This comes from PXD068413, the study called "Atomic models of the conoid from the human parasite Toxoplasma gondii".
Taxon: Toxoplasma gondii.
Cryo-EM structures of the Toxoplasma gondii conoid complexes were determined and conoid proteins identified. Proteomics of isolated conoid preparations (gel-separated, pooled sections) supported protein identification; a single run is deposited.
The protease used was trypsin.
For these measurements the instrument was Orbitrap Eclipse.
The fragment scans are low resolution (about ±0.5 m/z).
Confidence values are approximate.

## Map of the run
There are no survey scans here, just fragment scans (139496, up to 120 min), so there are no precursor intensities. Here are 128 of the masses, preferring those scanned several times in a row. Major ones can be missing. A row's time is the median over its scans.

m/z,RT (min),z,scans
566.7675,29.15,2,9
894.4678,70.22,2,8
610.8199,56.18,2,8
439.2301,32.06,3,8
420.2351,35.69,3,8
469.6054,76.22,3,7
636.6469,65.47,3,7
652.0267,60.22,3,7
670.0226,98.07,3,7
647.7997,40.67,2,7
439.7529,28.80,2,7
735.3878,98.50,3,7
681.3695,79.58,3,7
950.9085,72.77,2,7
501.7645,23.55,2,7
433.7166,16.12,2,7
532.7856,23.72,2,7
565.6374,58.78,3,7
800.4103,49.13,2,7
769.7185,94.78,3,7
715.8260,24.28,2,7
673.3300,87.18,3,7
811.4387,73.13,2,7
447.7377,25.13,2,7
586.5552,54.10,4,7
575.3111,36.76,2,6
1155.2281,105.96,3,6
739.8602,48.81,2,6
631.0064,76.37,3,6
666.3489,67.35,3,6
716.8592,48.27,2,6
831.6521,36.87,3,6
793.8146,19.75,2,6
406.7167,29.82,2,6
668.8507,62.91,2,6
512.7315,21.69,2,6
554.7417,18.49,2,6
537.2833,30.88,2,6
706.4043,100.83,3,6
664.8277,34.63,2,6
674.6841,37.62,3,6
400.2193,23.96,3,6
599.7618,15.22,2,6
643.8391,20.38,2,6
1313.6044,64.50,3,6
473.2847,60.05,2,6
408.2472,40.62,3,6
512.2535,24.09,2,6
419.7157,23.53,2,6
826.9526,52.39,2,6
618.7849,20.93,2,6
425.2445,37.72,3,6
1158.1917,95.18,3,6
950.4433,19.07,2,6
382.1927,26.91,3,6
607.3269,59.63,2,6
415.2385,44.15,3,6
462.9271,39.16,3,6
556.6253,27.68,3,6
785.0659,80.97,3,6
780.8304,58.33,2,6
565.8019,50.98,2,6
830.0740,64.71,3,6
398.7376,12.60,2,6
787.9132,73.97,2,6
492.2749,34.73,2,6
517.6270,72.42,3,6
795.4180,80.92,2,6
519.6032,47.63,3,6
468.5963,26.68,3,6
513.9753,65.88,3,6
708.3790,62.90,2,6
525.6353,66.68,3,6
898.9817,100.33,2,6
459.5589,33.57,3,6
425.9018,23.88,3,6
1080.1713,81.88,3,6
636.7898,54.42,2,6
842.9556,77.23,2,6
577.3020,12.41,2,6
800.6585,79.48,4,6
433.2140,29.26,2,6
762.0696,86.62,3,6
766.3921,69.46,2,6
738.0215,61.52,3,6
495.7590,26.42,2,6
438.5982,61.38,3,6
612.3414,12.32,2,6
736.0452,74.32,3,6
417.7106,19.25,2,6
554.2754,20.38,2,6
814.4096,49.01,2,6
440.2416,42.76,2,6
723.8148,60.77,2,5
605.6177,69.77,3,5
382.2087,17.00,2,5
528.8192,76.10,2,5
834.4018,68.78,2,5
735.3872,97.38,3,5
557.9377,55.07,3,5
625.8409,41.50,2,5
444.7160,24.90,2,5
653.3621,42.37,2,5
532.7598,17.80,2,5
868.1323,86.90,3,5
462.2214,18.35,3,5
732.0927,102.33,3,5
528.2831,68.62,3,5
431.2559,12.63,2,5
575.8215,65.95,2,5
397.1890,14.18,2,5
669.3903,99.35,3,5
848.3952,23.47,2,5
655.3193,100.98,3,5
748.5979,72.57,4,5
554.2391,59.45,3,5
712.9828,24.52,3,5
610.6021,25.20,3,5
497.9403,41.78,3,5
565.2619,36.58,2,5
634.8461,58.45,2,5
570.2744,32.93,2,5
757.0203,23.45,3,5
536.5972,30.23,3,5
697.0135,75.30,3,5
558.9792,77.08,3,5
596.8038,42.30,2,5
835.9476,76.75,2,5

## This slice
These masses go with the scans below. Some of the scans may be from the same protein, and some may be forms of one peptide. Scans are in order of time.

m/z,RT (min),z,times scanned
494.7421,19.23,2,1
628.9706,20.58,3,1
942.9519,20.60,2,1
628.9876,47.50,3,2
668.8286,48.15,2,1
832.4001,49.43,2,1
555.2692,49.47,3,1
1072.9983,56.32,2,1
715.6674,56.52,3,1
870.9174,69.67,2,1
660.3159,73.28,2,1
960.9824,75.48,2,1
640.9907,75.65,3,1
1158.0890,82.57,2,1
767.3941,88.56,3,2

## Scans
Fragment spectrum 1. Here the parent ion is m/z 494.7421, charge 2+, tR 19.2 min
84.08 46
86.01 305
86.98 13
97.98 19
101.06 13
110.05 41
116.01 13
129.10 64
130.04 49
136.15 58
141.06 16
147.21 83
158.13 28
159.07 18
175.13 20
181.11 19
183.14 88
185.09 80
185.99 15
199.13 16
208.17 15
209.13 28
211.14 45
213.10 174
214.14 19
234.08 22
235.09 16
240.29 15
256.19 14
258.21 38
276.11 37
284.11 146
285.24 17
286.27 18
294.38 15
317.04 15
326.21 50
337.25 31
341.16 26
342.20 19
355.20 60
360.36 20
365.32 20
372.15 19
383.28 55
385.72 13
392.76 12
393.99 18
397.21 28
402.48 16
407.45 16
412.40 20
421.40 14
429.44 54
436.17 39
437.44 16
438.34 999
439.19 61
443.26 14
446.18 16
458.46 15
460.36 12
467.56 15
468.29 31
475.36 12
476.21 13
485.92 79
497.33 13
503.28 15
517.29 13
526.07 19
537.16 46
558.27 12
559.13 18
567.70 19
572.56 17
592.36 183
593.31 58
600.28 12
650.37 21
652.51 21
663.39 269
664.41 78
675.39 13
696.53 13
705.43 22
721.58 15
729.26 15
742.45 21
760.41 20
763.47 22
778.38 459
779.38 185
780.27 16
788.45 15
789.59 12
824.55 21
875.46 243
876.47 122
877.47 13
Top candidate: LPDAVGC[+57.0215]EK, probability 0.99
Peak identities:
129.10 → y1-H2O
147.21 → y1
183.14 → a2
211.14 → b2
258.21 → y2-H2O
276.11 → y2
326.21 → b3
397.21 → b4
436.17 → y3
438.34 → y8++
485.92 → parent-H2O++
592.36 → y5
593.31 → y5 M+1
663.39 → y6
664.41 → y6 M+1
778.38 → y7
779.38 → y7 M+1
824.55 → b8-H2O
875.46 → y8
876.47 → y8 M+1

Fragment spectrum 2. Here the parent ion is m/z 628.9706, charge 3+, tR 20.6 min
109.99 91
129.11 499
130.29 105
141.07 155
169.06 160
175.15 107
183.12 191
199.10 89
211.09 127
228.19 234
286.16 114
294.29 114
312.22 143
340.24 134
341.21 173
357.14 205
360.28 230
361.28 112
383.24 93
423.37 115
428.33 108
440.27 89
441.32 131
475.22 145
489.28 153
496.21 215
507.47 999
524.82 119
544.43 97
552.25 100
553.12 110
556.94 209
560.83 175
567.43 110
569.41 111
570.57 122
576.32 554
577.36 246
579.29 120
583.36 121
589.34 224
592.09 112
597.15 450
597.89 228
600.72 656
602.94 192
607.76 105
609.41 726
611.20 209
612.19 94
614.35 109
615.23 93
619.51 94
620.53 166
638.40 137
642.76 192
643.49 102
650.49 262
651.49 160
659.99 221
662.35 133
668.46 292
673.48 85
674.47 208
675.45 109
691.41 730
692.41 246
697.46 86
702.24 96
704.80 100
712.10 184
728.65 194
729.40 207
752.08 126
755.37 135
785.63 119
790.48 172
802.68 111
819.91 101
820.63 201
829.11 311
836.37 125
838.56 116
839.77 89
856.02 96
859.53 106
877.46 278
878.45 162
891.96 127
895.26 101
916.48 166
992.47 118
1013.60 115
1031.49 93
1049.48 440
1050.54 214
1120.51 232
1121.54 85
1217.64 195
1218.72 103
Top candidate: VKEPLTPAGDGEDSEGQR, probability 0.99
Peak identities:
175.15 → y1
228.19 → b2
340.24 → b3-NH3
360.28 → y3
383.24 → b7++
489.28 → y4
560.83 → y11++
567.43 → b5
576.32 → y5
577.36 → y5 M+1
597.89 → b12++
609.41 → y12++
650.49 → b6-H2O
659.99 → y13++
668.46 → b6
691.41 → y6
692.41 → y6 M+1
829.11 → y16++
856.02 → b17++
877.46 → y8
878.45 → y8 M+1
992.47 → y9
1049.48 → y10
1050.54 → y10 M+1
1120.51 → y11
1121.54 → y11 M+1
1217.64 → y12
1218.72 → y12 M+1

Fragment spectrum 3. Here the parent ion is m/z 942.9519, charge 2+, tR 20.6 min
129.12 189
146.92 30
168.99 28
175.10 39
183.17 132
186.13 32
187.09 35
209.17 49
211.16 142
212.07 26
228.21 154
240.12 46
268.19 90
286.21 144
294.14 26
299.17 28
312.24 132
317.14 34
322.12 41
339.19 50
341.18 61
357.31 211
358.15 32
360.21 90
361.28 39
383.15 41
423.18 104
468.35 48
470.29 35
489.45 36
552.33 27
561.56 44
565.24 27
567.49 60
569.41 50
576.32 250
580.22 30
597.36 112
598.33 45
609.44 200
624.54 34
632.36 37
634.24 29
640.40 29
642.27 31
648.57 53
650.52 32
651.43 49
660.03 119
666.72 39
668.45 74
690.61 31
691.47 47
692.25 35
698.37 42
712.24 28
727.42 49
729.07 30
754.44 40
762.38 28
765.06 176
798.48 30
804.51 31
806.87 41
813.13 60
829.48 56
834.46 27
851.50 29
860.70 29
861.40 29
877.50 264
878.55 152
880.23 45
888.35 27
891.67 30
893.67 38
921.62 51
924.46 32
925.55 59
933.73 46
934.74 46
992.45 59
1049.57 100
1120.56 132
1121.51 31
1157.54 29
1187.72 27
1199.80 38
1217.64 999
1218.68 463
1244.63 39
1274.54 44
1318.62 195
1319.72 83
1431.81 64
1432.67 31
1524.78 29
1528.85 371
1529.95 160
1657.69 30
The same neutral mass as scan 2, at another charge and at about the same time. The peaks in common include that scan's y8, y9, y10, y11, y12, y12++, y13++ and y16++.
Top candidate: VKEPLTPAGDGEDSEGQR, probability 0.99
Peak identities:
175.10 → y1
211.16 → b2-NH3
228.21 → b2
286.21 → y2-NH3
357.31 → b3
358.15 → b3 M+1
360.21 → y3
489.45 → y4
567.49 → b5
576.32 → y5
609.44 → y12++
640.40 → a6
650.52 → b6-H2O
651.43 → b6-NH3
660.03 → y13++
668.45 → b6
691.47 → y6
765.06 → y15++
829.48 → y16++
877.50 → y8
878.55 → y8 M+1
992.45 → y9
1049.57 → y10
1120.56 → y11
1121.51 → y11 M+1
1217.64 → y12
1218.68 → y12 M+1
1318.62 → y13
1319.72 → y13 M+1
1431.81 → y14
1432.67 → y14 M+1
1528.85 → y15
1529.95 → y15 M+1

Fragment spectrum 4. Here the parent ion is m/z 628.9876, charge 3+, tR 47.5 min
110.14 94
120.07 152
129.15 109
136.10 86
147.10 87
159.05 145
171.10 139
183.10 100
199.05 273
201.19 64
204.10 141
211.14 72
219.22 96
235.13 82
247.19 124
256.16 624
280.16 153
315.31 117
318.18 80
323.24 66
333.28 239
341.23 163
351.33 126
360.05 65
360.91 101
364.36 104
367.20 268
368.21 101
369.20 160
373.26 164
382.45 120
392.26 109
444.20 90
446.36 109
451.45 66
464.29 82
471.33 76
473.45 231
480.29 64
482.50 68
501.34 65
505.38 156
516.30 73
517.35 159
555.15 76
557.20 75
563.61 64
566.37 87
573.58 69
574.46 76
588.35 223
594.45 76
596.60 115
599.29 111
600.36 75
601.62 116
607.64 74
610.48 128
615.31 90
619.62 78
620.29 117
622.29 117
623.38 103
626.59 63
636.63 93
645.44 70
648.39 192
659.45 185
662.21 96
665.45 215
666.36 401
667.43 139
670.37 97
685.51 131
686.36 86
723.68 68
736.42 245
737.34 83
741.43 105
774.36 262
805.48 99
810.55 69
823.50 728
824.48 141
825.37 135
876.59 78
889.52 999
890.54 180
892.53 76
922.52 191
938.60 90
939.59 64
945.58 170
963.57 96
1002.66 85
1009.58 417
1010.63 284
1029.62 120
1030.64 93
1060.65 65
Top candidate: SAHAPTTPLSVSAC[+57.0215]LSSAK, probability 0.99
Peak identities:
110.14 → immonium H
129.15 → y1-H2O
147.10 → y1
159.05 → b2
201.19 → y2-NH3
367.20 → b4
382.45 → b8++
392.26 → y4
464.29 → b5
473.45 → b10-H2O++
482.50 → b10++
505.38 → y5
610.48 → y12++
648.39 → b7-H2O or y6-NH3
665.45 → y6
666.36 → b7
667.43 → b7 M+1
736.42 → y7
737.34 → y7 M+1
805.48 → y8-H2O
823.50 → y8
824.48 → y8 M+1
876.59 → b9
922.52 → y9
945.58 → b10-H2O
963.57 → b10
1009.58 → y10
1010.63 → y10 M+1

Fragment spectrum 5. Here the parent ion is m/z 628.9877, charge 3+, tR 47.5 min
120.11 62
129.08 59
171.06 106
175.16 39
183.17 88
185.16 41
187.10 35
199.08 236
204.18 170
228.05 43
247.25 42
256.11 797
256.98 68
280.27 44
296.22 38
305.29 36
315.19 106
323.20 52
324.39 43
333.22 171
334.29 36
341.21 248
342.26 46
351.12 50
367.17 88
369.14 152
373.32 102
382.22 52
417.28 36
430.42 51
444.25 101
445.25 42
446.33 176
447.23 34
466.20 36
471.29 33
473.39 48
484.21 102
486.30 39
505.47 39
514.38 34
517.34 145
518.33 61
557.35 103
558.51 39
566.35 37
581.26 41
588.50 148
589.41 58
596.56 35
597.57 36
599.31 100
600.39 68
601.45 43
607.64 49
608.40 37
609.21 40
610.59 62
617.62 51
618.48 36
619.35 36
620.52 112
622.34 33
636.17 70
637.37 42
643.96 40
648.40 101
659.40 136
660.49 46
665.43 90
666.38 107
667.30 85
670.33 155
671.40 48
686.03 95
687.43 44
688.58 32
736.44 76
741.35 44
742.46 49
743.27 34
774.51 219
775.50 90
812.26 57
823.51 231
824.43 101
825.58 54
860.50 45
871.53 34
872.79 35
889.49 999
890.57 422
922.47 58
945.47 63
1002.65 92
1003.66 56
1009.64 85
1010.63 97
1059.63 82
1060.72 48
Same precursor as scan 4 and at about the same time. Shared peaks include scan 4's b4, b7, y6, y7, y8, y9 and y10.
Top candidate: SAHAPTTPLSVSAC[+57.0215]LSSAK, probability 0.99
Peak identities:
296.22 → b3
305.29 → y3
333.22 → y6++
367.17 → b4
446.33 → b5-H2O
447.23 → b5-H2O M+1
648.40 → b7-H2O or y6-NH3
665.43 → y6
666.38 → b7
736.44 → y7
823.51 → y8
824.43 → y8 M+1
922.47 → y9
1009.64 → y10

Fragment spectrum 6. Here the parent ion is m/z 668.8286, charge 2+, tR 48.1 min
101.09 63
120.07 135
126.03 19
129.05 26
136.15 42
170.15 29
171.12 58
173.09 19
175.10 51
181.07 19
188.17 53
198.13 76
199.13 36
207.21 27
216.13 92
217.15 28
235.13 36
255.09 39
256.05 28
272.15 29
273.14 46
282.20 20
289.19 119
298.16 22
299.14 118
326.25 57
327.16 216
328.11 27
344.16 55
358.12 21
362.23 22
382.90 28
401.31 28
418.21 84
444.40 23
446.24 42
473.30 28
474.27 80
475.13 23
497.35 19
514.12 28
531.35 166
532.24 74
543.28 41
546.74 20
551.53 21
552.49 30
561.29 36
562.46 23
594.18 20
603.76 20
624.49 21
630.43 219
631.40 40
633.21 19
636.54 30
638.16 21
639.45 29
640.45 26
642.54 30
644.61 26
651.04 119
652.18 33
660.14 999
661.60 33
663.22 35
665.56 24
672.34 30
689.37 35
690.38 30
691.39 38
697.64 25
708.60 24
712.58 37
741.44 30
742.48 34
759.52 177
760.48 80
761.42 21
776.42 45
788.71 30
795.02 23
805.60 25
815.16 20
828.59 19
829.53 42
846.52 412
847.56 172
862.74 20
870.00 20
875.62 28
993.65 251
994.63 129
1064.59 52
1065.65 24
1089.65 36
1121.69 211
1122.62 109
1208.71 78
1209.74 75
Top candidate: QSGAFSEVLENR, probability 0.99
Peak identities:
101.09 → a1
120.07 → immonium F
175.10 → y1
188.17 → a2
198.13 → b2-H2O
216.13 → b2
255.09 → b3-H2O
273.14 → b3
289.19 → y2
326.25 → b4-H2O
327.16 → b4-NH3
344.16 → b4
401.31 → y3-NH3
418.21 → y3
473.30 → b5-H2O
474.27 → b5-NH3
475.13 → b5-NH3 M+1
531.35 → y4
532.24 → y4 M+1
630.43 → y5
631.40 → y5 M+1
660.14 → parent-H2O++
689.37 → b7-H2O
741.44 → y6-H2O
742.48 → y6-NH3
759.52 → y6
760.48 → y6 M+1
828.59 → y7-H2O
829.53 → y7-NH3
846.52 → y7
847.56 → y7 M+1
993.65 → y8
994.63 → y8 M+1
1064.59 → y9
1065.65 → y9 M+1
1121.69 → y10
1122.62 → y10 M+1
1208.71 → y11
1209.74 → y11 M+1

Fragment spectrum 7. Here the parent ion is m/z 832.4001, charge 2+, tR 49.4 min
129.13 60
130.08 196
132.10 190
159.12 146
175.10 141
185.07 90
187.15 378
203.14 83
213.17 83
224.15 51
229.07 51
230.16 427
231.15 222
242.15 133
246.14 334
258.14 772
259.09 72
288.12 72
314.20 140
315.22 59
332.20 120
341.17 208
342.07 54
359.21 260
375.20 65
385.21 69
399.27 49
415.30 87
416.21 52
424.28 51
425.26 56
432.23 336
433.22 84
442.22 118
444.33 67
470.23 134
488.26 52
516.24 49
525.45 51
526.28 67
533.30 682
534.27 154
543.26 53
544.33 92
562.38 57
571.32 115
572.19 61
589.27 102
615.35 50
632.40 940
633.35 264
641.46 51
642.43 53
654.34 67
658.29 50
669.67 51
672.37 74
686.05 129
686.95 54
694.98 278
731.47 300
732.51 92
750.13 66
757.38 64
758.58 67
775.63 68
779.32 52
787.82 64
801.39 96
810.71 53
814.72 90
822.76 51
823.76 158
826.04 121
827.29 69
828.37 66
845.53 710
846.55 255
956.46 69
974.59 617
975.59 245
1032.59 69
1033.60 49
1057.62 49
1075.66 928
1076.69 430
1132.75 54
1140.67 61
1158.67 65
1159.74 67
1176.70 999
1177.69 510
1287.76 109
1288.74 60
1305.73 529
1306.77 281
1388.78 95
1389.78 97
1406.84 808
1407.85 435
Top candidate: AWTETTENVVTGEAR, probability 0.99
Peak identities:
159.12 → immonium W
175.10 → y1
230.16 → a2
246.14 → y2
258.14 → b2
341.17 → b3-H2O
359.21 → b3
375.20 → y3
415.30 → y4-NH3
432.23 → y4
433.22 → y4 M+1
470.23 → b4-H2O
488.26 → b4
516.24 → y5-NH3
533.30 → y5
534.27 → y5 M+1
571.32 → b5-H2O
589.27 → b5
615.35 → y6-NH3
632.40 → y6
633.35 → y6 M+1
672.37 → b6-H2O
694.98 → y13-H2O++
731.47 → y7
732.51 → y7 M+1
801.39 → b7-H2O
823.76 → parent-H2O++
845.53 → y8
846.55 → y8 M+1
956.46 → y9-H2O
974.59 → y9
975.59 → y9 M+1
1032.59 → b9
1033.60 → b9 M+1
1057.62 → y10-H2O
1075.66 → y10
1076.69 → y10 M+1
1158.67 → y11-H2O
1176.70 → y11
1177.69 → y11 M+1
1287.76 → y12-H2O
1305.73 → y12
1306.77 → y12 M+1
1388.78 → y13-H2O
1389.78 → y13-NH3
1406.84 → y13
1407.85 → y13 M+1

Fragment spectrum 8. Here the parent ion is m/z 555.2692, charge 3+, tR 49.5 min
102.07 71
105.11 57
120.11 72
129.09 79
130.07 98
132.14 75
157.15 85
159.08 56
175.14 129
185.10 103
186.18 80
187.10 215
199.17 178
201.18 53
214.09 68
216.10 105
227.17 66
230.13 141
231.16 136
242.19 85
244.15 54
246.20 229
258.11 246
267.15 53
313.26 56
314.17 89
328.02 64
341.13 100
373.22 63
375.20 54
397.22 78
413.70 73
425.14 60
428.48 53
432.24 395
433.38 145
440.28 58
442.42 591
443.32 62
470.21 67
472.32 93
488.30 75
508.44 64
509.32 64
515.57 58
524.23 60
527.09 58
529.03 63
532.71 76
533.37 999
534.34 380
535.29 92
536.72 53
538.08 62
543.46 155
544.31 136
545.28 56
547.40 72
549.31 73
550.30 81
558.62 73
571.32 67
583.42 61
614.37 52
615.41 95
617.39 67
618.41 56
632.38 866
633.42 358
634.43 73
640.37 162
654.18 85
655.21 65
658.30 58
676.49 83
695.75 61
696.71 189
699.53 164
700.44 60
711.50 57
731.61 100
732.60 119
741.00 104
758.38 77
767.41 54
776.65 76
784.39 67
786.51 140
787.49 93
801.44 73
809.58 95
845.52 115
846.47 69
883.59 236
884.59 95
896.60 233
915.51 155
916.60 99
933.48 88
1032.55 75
Same neutral mass as scan 7, at another charge and at about the same time. The peaks in common include scan 7's b9, y1, y2, y3, y4, y5, y6 and y8.
Top candidate: AWTETTENVVTGEAR, probability 0.99
Peak identities:
157.15 → y1-H2O
159.08 → immonium W
175.14 → y1
230.13 → a2
246.20 → y2
258.11 → b2
341.13 → b3-H2O
375.20 → y3
432.24 → y4
433.38 → y4 M+1
470.21 → b4-H2O
488.30 → b4
533.37 → y5
534.34 → y5 M+1
571.32 → b5-H2O
614.37 → y6-H2O
632.38 → y6
633.42 → y6 M+1
845.52 → y8
846.47 → y8 M+1
933.48 → b8
1032.55 → b9

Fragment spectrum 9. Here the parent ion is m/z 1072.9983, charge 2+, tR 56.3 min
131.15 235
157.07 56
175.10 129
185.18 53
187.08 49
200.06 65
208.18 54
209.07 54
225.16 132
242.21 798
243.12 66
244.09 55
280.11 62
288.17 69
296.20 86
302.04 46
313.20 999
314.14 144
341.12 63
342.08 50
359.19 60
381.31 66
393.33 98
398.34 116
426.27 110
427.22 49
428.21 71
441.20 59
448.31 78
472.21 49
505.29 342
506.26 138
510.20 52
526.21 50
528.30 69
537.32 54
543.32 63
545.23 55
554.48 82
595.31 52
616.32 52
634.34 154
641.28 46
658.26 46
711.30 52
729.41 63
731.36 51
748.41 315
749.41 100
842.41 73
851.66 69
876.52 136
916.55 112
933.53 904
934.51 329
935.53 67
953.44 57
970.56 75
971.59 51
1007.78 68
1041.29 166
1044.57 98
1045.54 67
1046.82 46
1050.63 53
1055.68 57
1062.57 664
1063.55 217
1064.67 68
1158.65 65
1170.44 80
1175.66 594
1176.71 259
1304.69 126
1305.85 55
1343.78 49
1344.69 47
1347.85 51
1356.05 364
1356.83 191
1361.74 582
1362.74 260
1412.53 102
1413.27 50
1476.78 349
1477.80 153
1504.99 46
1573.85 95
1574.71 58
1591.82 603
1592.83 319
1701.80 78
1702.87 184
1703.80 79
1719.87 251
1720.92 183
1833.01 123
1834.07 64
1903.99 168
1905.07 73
Top candidate: LQALQDDGELEGQNEGC[+57.0215]LR, probability 0.99
Peak identities:
175.10 → y1
225.16 → b2-NH3
242.21 → b2
288.17 → y2
296.20 → b3-NH3
313.20 → b3
398.34 → a4
426.27 → b4
448.31 → y3
505.29 → y4
506.26 → y4 M+1
537.32 → b5-NH3
554.48 → b5
616.32 → y5-H2O
634.34 → y5
731.36 → y6-NH3
748.41 → y6
749.41 → y6 M+1
876.52 → y7
916.55 → y8-NH3
933.53 → y8
934.51 → y8 M+1
953.44 → b9-NH3
970.56 → b9
971.59 → b9 M+1
1044.57 → y9-H2O
1055.68 → a10
1062.57 → y9
1063.55 → y9 M+1
1158.65 → y10-NH3
1175.66 → y10
1176.71 → y10 M+1
1304.69 → y11
1305.85 → y11 M+1
1343.78 → y12-H2O
1361.74 → y12
1362.74 → y12 M+1
1476.78 → y13
1477.80 → y13 M+1
1573.85 → y14-H2O
1591.82 → y14
1592.83 → y14 M+1
1701.80 → y15-H2O
1702.87 → y15-NH3
1703.80 → y15-NH3 M+1
1719.87 → y15
1720.92 → y15 M+1
1833.01 → y16
1834.07 → y16 M+1
1903.99 → y17
1905.07 → y17 M+1

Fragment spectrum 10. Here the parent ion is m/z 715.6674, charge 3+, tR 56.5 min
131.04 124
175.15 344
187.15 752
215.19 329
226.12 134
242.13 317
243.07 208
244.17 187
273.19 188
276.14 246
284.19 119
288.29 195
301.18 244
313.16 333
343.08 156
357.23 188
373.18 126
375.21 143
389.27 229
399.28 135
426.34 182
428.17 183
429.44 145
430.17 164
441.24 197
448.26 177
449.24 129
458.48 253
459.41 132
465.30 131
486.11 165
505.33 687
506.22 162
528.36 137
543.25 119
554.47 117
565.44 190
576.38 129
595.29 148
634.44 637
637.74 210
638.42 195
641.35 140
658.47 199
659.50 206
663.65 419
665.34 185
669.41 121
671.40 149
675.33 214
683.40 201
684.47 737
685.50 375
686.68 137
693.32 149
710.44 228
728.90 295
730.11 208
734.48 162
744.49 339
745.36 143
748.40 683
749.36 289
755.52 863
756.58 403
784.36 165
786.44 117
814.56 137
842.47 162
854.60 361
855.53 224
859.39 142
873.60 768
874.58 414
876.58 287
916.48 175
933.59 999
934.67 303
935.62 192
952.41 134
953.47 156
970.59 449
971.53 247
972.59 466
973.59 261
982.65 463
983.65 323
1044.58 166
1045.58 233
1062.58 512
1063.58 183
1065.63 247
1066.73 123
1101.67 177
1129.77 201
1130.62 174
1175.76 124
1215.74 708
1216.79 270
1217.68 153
Same neutral mass as scan 9, at another charge and at about the same time. The peaks in common include scan 9's y3, y4, y5, y6, y7, y8, y9 and y10.
Top candidate: LQALQDDGELEGQNEGC[+57.0215]LR, probability 0.99
Peak identities:
175.15 → y1
242.13 → b2
288.29 → y2
313.16 → b3
426.34 → b4
448.26 → y3
486.11 → b9++
505.33 → y4
506.22 → y4 M+1
554.47 → b5
634.44 → y5
669.41 → b6
748.40 → y6
749.36 → y6 M+1
784.36 → b7
859.39 → y7-NH3
876.58 → y7
933.59 → y8
934.67 → y8 M+1
952.41 → y17++ or b9-H2O
970.59 → b9
971.53 → b9 M+1
1062.58 → y9
1063.58 → y9 M+1
1175.76 → y10

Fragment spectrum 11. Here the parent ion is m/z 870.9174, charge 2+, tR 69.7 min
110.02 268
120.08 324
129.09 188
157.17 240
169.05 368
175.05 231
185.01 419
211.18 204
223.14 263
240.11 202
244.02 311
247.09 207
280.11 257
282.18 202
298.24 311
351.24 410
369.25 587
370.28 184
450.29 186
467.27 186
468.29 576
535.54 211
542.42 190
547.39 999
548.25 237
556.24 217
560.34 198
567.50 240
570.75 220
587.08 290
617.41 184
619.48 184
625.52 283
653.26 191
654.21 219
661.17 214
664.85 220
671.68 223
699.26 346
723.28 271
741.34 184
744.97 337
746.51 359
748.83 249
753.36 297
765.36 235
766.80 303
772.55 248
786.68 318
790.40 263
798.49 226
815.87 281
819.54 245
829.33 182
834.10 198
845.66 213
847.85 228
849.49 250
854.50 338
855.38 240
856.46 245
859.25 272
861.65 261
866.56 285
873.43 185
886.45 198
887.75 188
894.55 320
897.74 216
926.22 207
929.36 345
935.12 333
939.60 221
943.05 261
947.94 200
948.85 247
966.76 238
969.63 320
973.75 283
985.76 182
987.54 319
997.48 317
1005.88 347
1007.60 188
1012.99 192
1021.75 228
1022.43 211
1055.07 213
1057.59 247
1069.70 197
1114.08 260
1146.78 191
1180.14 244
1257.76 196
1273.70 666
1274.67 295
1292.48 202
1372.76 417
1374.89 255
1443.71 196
Top candidate: SPLAVGC[+57.0215]SDGSYPVFGK, probability 0.99
Peak identities:
120.08 → immonium F
129.09 → y1-H2O
157.17 → a2
185.01 → b2
298.24 → b3
351.24 → y3
369.25 → b4
370.28 → b4 M+1
450.29 → y4 or b5-H2O
468.29 → b5
547.39 → y5
548.25 → y5 M+1
772.55 → b8
854.50 → y8
969.63 → y9
1273.70 → y12
1274.67 → y12 M+1
1372.76 → y13
1443.71 → y14

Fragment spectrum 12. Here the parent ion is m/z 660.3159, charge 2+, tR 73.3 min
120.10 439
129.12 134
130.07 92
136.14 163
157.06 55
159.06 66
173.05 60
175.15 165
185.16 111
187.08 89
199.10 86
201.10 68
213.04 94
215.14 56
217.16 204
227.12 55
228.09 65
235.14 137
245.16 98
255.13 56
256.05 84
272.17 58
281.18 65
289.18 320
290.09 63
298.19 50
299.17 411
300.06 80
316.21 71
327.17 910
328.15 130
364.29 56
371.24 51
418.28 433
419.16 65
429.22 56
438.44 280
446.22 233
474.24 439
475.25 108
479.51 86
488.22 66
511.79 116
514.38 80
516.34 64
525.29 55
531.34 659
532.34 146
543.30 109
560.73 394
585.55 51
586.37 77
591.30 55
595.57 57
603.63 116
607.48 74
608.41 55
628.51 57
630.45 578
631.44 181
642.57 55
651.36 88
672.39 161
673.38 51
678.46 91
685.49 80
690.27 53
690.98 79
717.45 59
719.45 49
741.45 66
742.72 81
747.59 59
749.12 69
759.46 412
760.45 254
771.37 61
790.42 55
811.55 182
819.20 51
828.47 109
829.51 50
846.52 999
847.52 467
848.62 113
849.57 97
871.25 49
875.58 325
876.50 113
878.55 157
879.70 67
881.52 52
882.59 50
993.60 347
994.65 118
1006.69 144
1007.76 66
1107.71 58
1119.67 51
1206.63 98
Relative to scan 6, this peptide measures about 17.03 Da lighter. Recurring here: scan 6's y1, y2, y3, y4, y5, y6, y7 and y8. Shifted by that mass: that scan's b2 to 199.10, b3 to 256.05, b4 to 327.17.
Top candidate: [-17.0265]-QSGAFSEVLENR, probability 0.99
Peak identities:
120.10 → immonium F
157.06 → y1-H2O
175.15 → y1
199.10 → b2
228.09 → a3
256.05 → b3
272.17 → y2-NH3
289.18 → y2
299.17 → a4
327.17 → b4
418.28 → y3
419.16 → y3 M+1
446.22 → a5
474.24 → b5
475.25 → b5 M+1
514.38 → y4-NH3
531.34 → y4
532.34 → y4 M+1
543.30 → b6-H2O
630.45 → y5
631.44 → y5 M+1
651.36 → parent-H2O++
672.39 → b7-H2O
690.27 → b7
741.45 → y6-H2O
759.46 → y6
760.45 → y6 M+1
771.37 → b8-H2O
828.47 → y7-H2O
846.52 → y7
847.52 → y7 M+1
993.60 → y8
994.65 → y8 M+1

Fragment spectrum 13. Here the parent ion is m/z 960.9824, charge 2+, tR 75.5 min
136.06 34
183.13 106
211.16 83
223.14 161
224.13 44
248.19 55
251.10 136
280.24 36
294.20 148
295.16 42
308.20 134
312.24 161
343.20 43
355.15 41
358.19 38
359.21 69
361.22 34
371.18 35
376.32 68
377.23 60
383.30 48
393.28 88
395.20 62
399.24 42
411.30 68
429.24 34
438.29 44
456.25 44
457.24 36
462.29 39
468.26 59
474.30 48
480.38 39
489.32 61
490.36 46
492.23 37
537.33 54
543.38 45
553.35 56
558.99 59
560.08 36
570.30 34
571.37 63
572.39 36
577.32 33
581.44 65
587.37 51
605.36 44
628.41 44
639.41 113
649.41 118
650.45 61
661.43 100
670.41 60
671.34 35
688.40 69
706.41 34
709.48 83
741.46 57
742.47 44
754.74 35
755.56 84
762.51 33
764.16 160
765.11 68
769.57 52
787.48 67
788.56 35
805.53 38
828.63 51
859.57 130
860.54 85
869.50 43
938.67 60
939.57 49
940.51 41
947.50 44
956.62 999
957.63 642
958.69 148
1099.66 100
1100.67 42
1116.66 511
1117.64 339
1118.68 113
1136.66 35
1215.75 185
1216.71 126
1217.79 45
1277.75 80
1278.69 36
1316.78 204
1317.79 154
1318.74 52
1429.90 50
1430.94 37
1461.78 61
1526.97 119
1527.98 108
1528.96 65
Top candidate: SYGSPLTVC[+57.0215]PPLC[+57.0215]IQTK, probability 0.99
Peak identities:
136.06 → immonium Y
223.14 → a2
248.19 → y2
251.10 → b2
280.24 → a3
308.20 → b3
359.21 → y3-NH3
376.32 → y3
395.20 → b4
474.30 → b5-H2O
489.32 → y4
492.23 → b5
558.99 → y9++
577.32 → a6
587.37 → b6-H2O
605.36 → b6
649.41 → y5
650.45 → y5 M+1
688.40 → b7-H2O
706.41 → b7
762.51 → y6
764.16 → y13++
787.48 → b8-H2O
788.56 → b8-H2O M+1
805.53 → b8
859.57 → y7
860.54 → y7 M+1
938.67 → y8-H2O
947.50 → b9-H2O
956.62 → y8
957.63 → y8 M+1
1099.66 → y9-NH3
1100.67 → y9-NH3 M+1
1116.66 → y9
1117.64 → y9 M+1
1215.75 → y10
1216.71 → y10 M+1
1316.78 → y11
1317.79 → y11 M+1
1429.90 → y12
1430.94 → y12 M+1
1526.97 → y13
1527.98 → y13 M+1

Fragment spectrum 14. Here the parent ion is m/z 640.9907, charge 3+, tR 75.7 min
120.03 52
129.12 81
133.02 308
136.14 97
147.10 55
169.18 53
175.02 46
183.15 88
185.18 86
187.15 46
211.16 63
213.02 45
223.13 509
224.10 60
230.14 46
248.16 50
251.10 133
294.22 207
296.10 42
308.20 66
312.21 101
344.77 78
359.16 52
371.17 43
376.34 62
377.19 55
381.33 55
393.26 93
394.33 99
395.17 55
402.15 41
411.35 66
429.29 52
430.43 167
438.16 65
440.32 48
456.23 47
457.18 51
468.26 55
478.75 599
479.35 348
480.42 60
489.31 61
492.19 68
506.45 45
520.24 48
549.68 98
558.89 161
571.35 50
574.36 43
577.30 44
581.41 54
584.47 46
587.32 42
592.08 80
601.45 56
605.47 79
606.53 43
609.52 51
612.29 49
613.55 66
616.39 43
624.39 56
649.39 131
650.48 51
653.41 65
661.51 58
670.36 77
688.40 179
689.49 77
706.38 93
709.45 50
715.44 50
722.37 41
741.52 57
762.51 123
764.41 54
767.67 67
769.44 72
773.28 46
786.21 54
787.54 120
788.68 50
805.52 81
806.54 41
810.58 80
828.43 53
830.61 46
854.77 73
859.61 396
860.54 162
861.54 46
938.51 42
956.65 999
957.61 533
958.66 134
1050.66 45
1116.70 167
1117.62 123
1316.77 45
The same neutral mass as scan 13, in a different charge state and at about the same time. Shared peaks include scan 13's y4, y5, y6, y7, y8, y9, y9++ and y11.
Top candidate: SYGSPLTVC[+57.0215]PPLC[+57.0215]IQTK, probability 0.99
Peak identities:
129.12 → y1-H2O
136.14 → immonium Y
147.10 → y1
223.13 → a2
248.16 → y2
251.10 → b2
308.20 → b3
376.34 → y3
394.33 → b8-H2O++
430.43 → y7++
478.75 → y8++
489.31 → y4
492.19 → b5
558.89 → y9++
587.32 → b6-H2O
605.47 → b6
649.39 → y5
650.48 → y5 M+1
688.40 → b7-H2O
689.49 → b7-H2O M+1
706.38 → b7
715.44 → y12++
762.51 → y6
787.54 → b8-H2O
788.68 → b8-H2O M+1
805.52 → b8
806.54 → b8 M+1
859.61 → y7
860.54 → y7 M+1
956.65 → y8
957.61 → y8 M+1
1116.70 → y9
1117.62 → y9 M+1
1316.77 → y11

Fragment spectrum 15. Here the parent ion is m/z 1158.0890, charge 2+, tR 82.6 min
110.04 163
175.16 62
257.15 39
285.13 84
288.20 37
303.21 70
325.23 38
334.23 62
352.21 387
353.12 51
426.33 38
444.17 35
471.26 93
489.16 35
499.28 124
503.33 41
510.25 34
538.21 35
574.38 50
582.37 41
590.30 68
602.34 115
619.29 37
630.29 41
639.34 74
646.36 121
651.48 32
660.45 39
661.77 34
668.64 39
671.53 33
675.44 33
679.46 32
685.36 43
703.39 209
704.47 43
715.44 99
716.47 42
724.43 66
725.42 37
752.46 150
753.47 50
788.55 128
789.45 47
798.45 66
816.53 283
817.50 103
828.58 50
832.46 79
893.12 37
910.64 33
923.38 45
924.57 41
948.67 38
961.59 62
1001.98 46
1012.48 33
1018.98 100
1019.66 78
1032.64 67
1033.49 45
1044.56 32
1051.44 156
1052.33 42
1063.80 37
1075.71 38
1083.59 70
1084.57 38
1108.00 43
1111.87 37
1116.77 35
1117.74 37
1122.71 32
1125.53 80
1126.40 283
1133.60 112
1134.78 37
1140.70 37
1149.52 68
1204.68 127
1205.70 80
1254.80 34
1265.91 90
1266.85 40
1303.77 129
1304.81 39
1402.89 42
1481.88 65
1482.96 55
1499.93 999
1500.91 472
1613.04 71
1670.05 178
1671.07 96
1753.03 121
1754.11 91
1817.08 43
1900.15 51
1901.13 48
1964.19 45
Top candidate: TLHFM[+15.9949]GLPVVATAEELSAEQR, probability 0.99
Peak identities:
110.04 → immonium H
175.16 → y1
285.13 → y2-H2O
303.21 → y2
334.23 → b3-H2O
352.21 → b3
353.12 → b3 M+1
471.26 → a4
499.28 → b4
503.33 → y4
590.30 → y5
646.36 → b5
675.44 → a6
703.39 → b6 or y6
788.55 → a7
798.45 → b7-H2O
816.53 → b7
817.50 → b7 M+1
832.46 → y7
961.59 → y8
1012.48 → b9
1032.64 → y9
1033.49 → y9 M+1
1051.44 → y19++
1133.60 → y10
1134.78 → y10 M+1
1204.68 → y11
1205.70 → y11 M+1
1303.77 → y12
1304.81 → y12 M+1
1402.89 → y13
1481.88 → y14-H2O
1482.96 → y14-H2O M+1
1499.93 → y14
1500.91 → y14 M+1
1670.05 → y16
1671.07 → y16 M+1
1817.08 → y17

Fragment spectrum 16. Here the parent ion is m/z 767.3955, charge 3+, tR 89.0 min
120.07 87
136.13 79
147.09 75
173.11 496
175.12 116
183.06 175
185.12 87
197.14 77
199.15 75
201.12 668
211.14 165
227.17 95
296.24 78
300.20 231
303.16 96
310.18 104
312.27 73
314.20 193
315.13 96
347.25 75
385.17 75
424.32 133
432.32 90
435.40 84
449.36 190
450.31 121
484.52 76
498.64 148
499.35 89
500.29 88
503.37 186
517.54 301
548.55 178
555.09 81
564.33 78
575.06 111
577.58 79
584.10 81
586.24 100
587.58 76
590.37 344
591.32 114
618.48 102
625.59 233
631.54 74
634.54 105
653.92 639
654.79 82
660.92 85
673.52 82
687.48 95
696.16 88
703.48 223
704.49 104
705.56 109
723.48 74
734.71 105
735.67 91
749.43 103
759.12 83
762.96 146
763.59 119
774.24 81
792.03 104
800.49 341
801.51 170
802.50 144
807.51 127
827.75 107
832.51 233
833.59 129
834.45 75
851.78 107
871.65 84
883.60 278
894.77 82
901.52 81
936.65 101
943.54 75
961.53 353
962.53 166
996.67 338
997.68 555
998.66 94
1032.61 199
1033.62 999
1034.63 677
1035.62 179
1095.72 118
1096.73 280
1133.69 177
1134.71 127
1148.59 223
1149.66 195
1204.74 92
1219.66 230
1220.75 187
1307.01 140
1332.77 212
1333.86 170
Top candidate: TLHFMGLPVVATAEELSAEQR at M+1, probability 0.99
Peak identities:
120.07 → immonium F
175.12 → y1
197.14 → b2-H2O
303.16 → y2
432.32 → y3
449.36 → b8++
499.35 → b4
503.37 → y4
548.55 → b10++
575.06 → b11-H2O++
584.10 → b11++
590.37 → y5
591.32 → y5 M+1
625.59 → b12-H2O++
634.54 → b12++
660.92 → b13-H2O++
687.48 → b6
703.48 → y6
704.49 → y6 M+1
734.71 → b14++
800.49 → b7
801.51 → b7 M+1
832.51 → y7
833.59 → y7 M+1
943.54 → y8-H2O
961.53 → y8
962.53 → y8 M+1
996.67 → b9
1032.61 → y9
1095.72 → b10
1133.69 → y10
1134.71 → y10 M+1
1204.74 → y11

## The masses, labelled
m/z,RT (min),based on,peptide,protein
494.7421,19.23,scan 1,LPDAVGC[+57.0215]EK,Uncharacterized protein (A0A7J6K060)
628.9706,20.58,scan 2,VKEPLTPAGDGEDSEGQR,Uncharacterized protein (A0A7J6K060)
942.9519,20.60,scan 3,VKEPLTPAGDGEDSEGQR,Uncharacterized protein (A0A7J6K060)
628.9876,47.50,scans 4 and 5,SAHAPTTPLSVSAC[+57.0215]LSSAK,Uncharacterized protein (A0A7J6K060)
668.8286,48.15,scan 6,QSGAFSEVLENR,Uncharacterized protein (A0A7J6K060)
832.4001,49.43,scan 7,AWTETTENVVTGEAR,Uncharacterized protein (A0A7J6K060)
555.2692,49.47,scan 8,AWTETTENVVTGEAR,Uncharacterized protein (A0A7J6K060)
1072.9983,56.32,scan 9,LQALQDDGELEGQNEGC[+57.0215]LR,Uncharacterized protein (A0A7J6K060)
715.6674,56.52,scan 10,LQALQDDGELEGQNEGC[+57.0215]LR,Uncharacterized protein (A0A7J6K060)
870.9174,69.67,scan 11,SPLAVGC[+57.0215]SDGSYPVFGK,Uncharacterized protein (A0A7J6K060)
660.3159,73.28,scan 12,[-17.0265]-QSGAFSEVLENR,Uncharacterized protein (A0A7J6K060)
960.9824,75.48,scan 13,SYGSPLTVC[+57.0215]PPLC[+57.0215]IQTK,Uncharacterized protein (A0A7J6K060)
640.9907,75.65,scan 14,SYGSPLTVC[+57.0215]PPLC[+57.0215]IQTK,Uncharacterized protein (A0A7J6K060)
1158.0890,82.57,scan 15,TLHFM[+15.9949]GLPVVATAEELSAEQR,Uncharacterized protein (A0A7J6K060)
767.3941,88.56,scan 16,TLHFMGLPVVATAEELSAEQR at M+1,Uncharacterized protein (A0A7J6K060)

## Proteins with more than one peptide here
- Scans 1, 2, 3, 4, 5, 6, 7, 8, 9, 10, 11, 12, 13, 14, 15 and 16: 9 peptides of Uncharacterized protein (TGRH88_042650, A0A7J6K060). These scans cover residues 735-751, 757-792, 808-826, 838-855, 879-893, 926-937 and 980-1009 of its 2034 residues.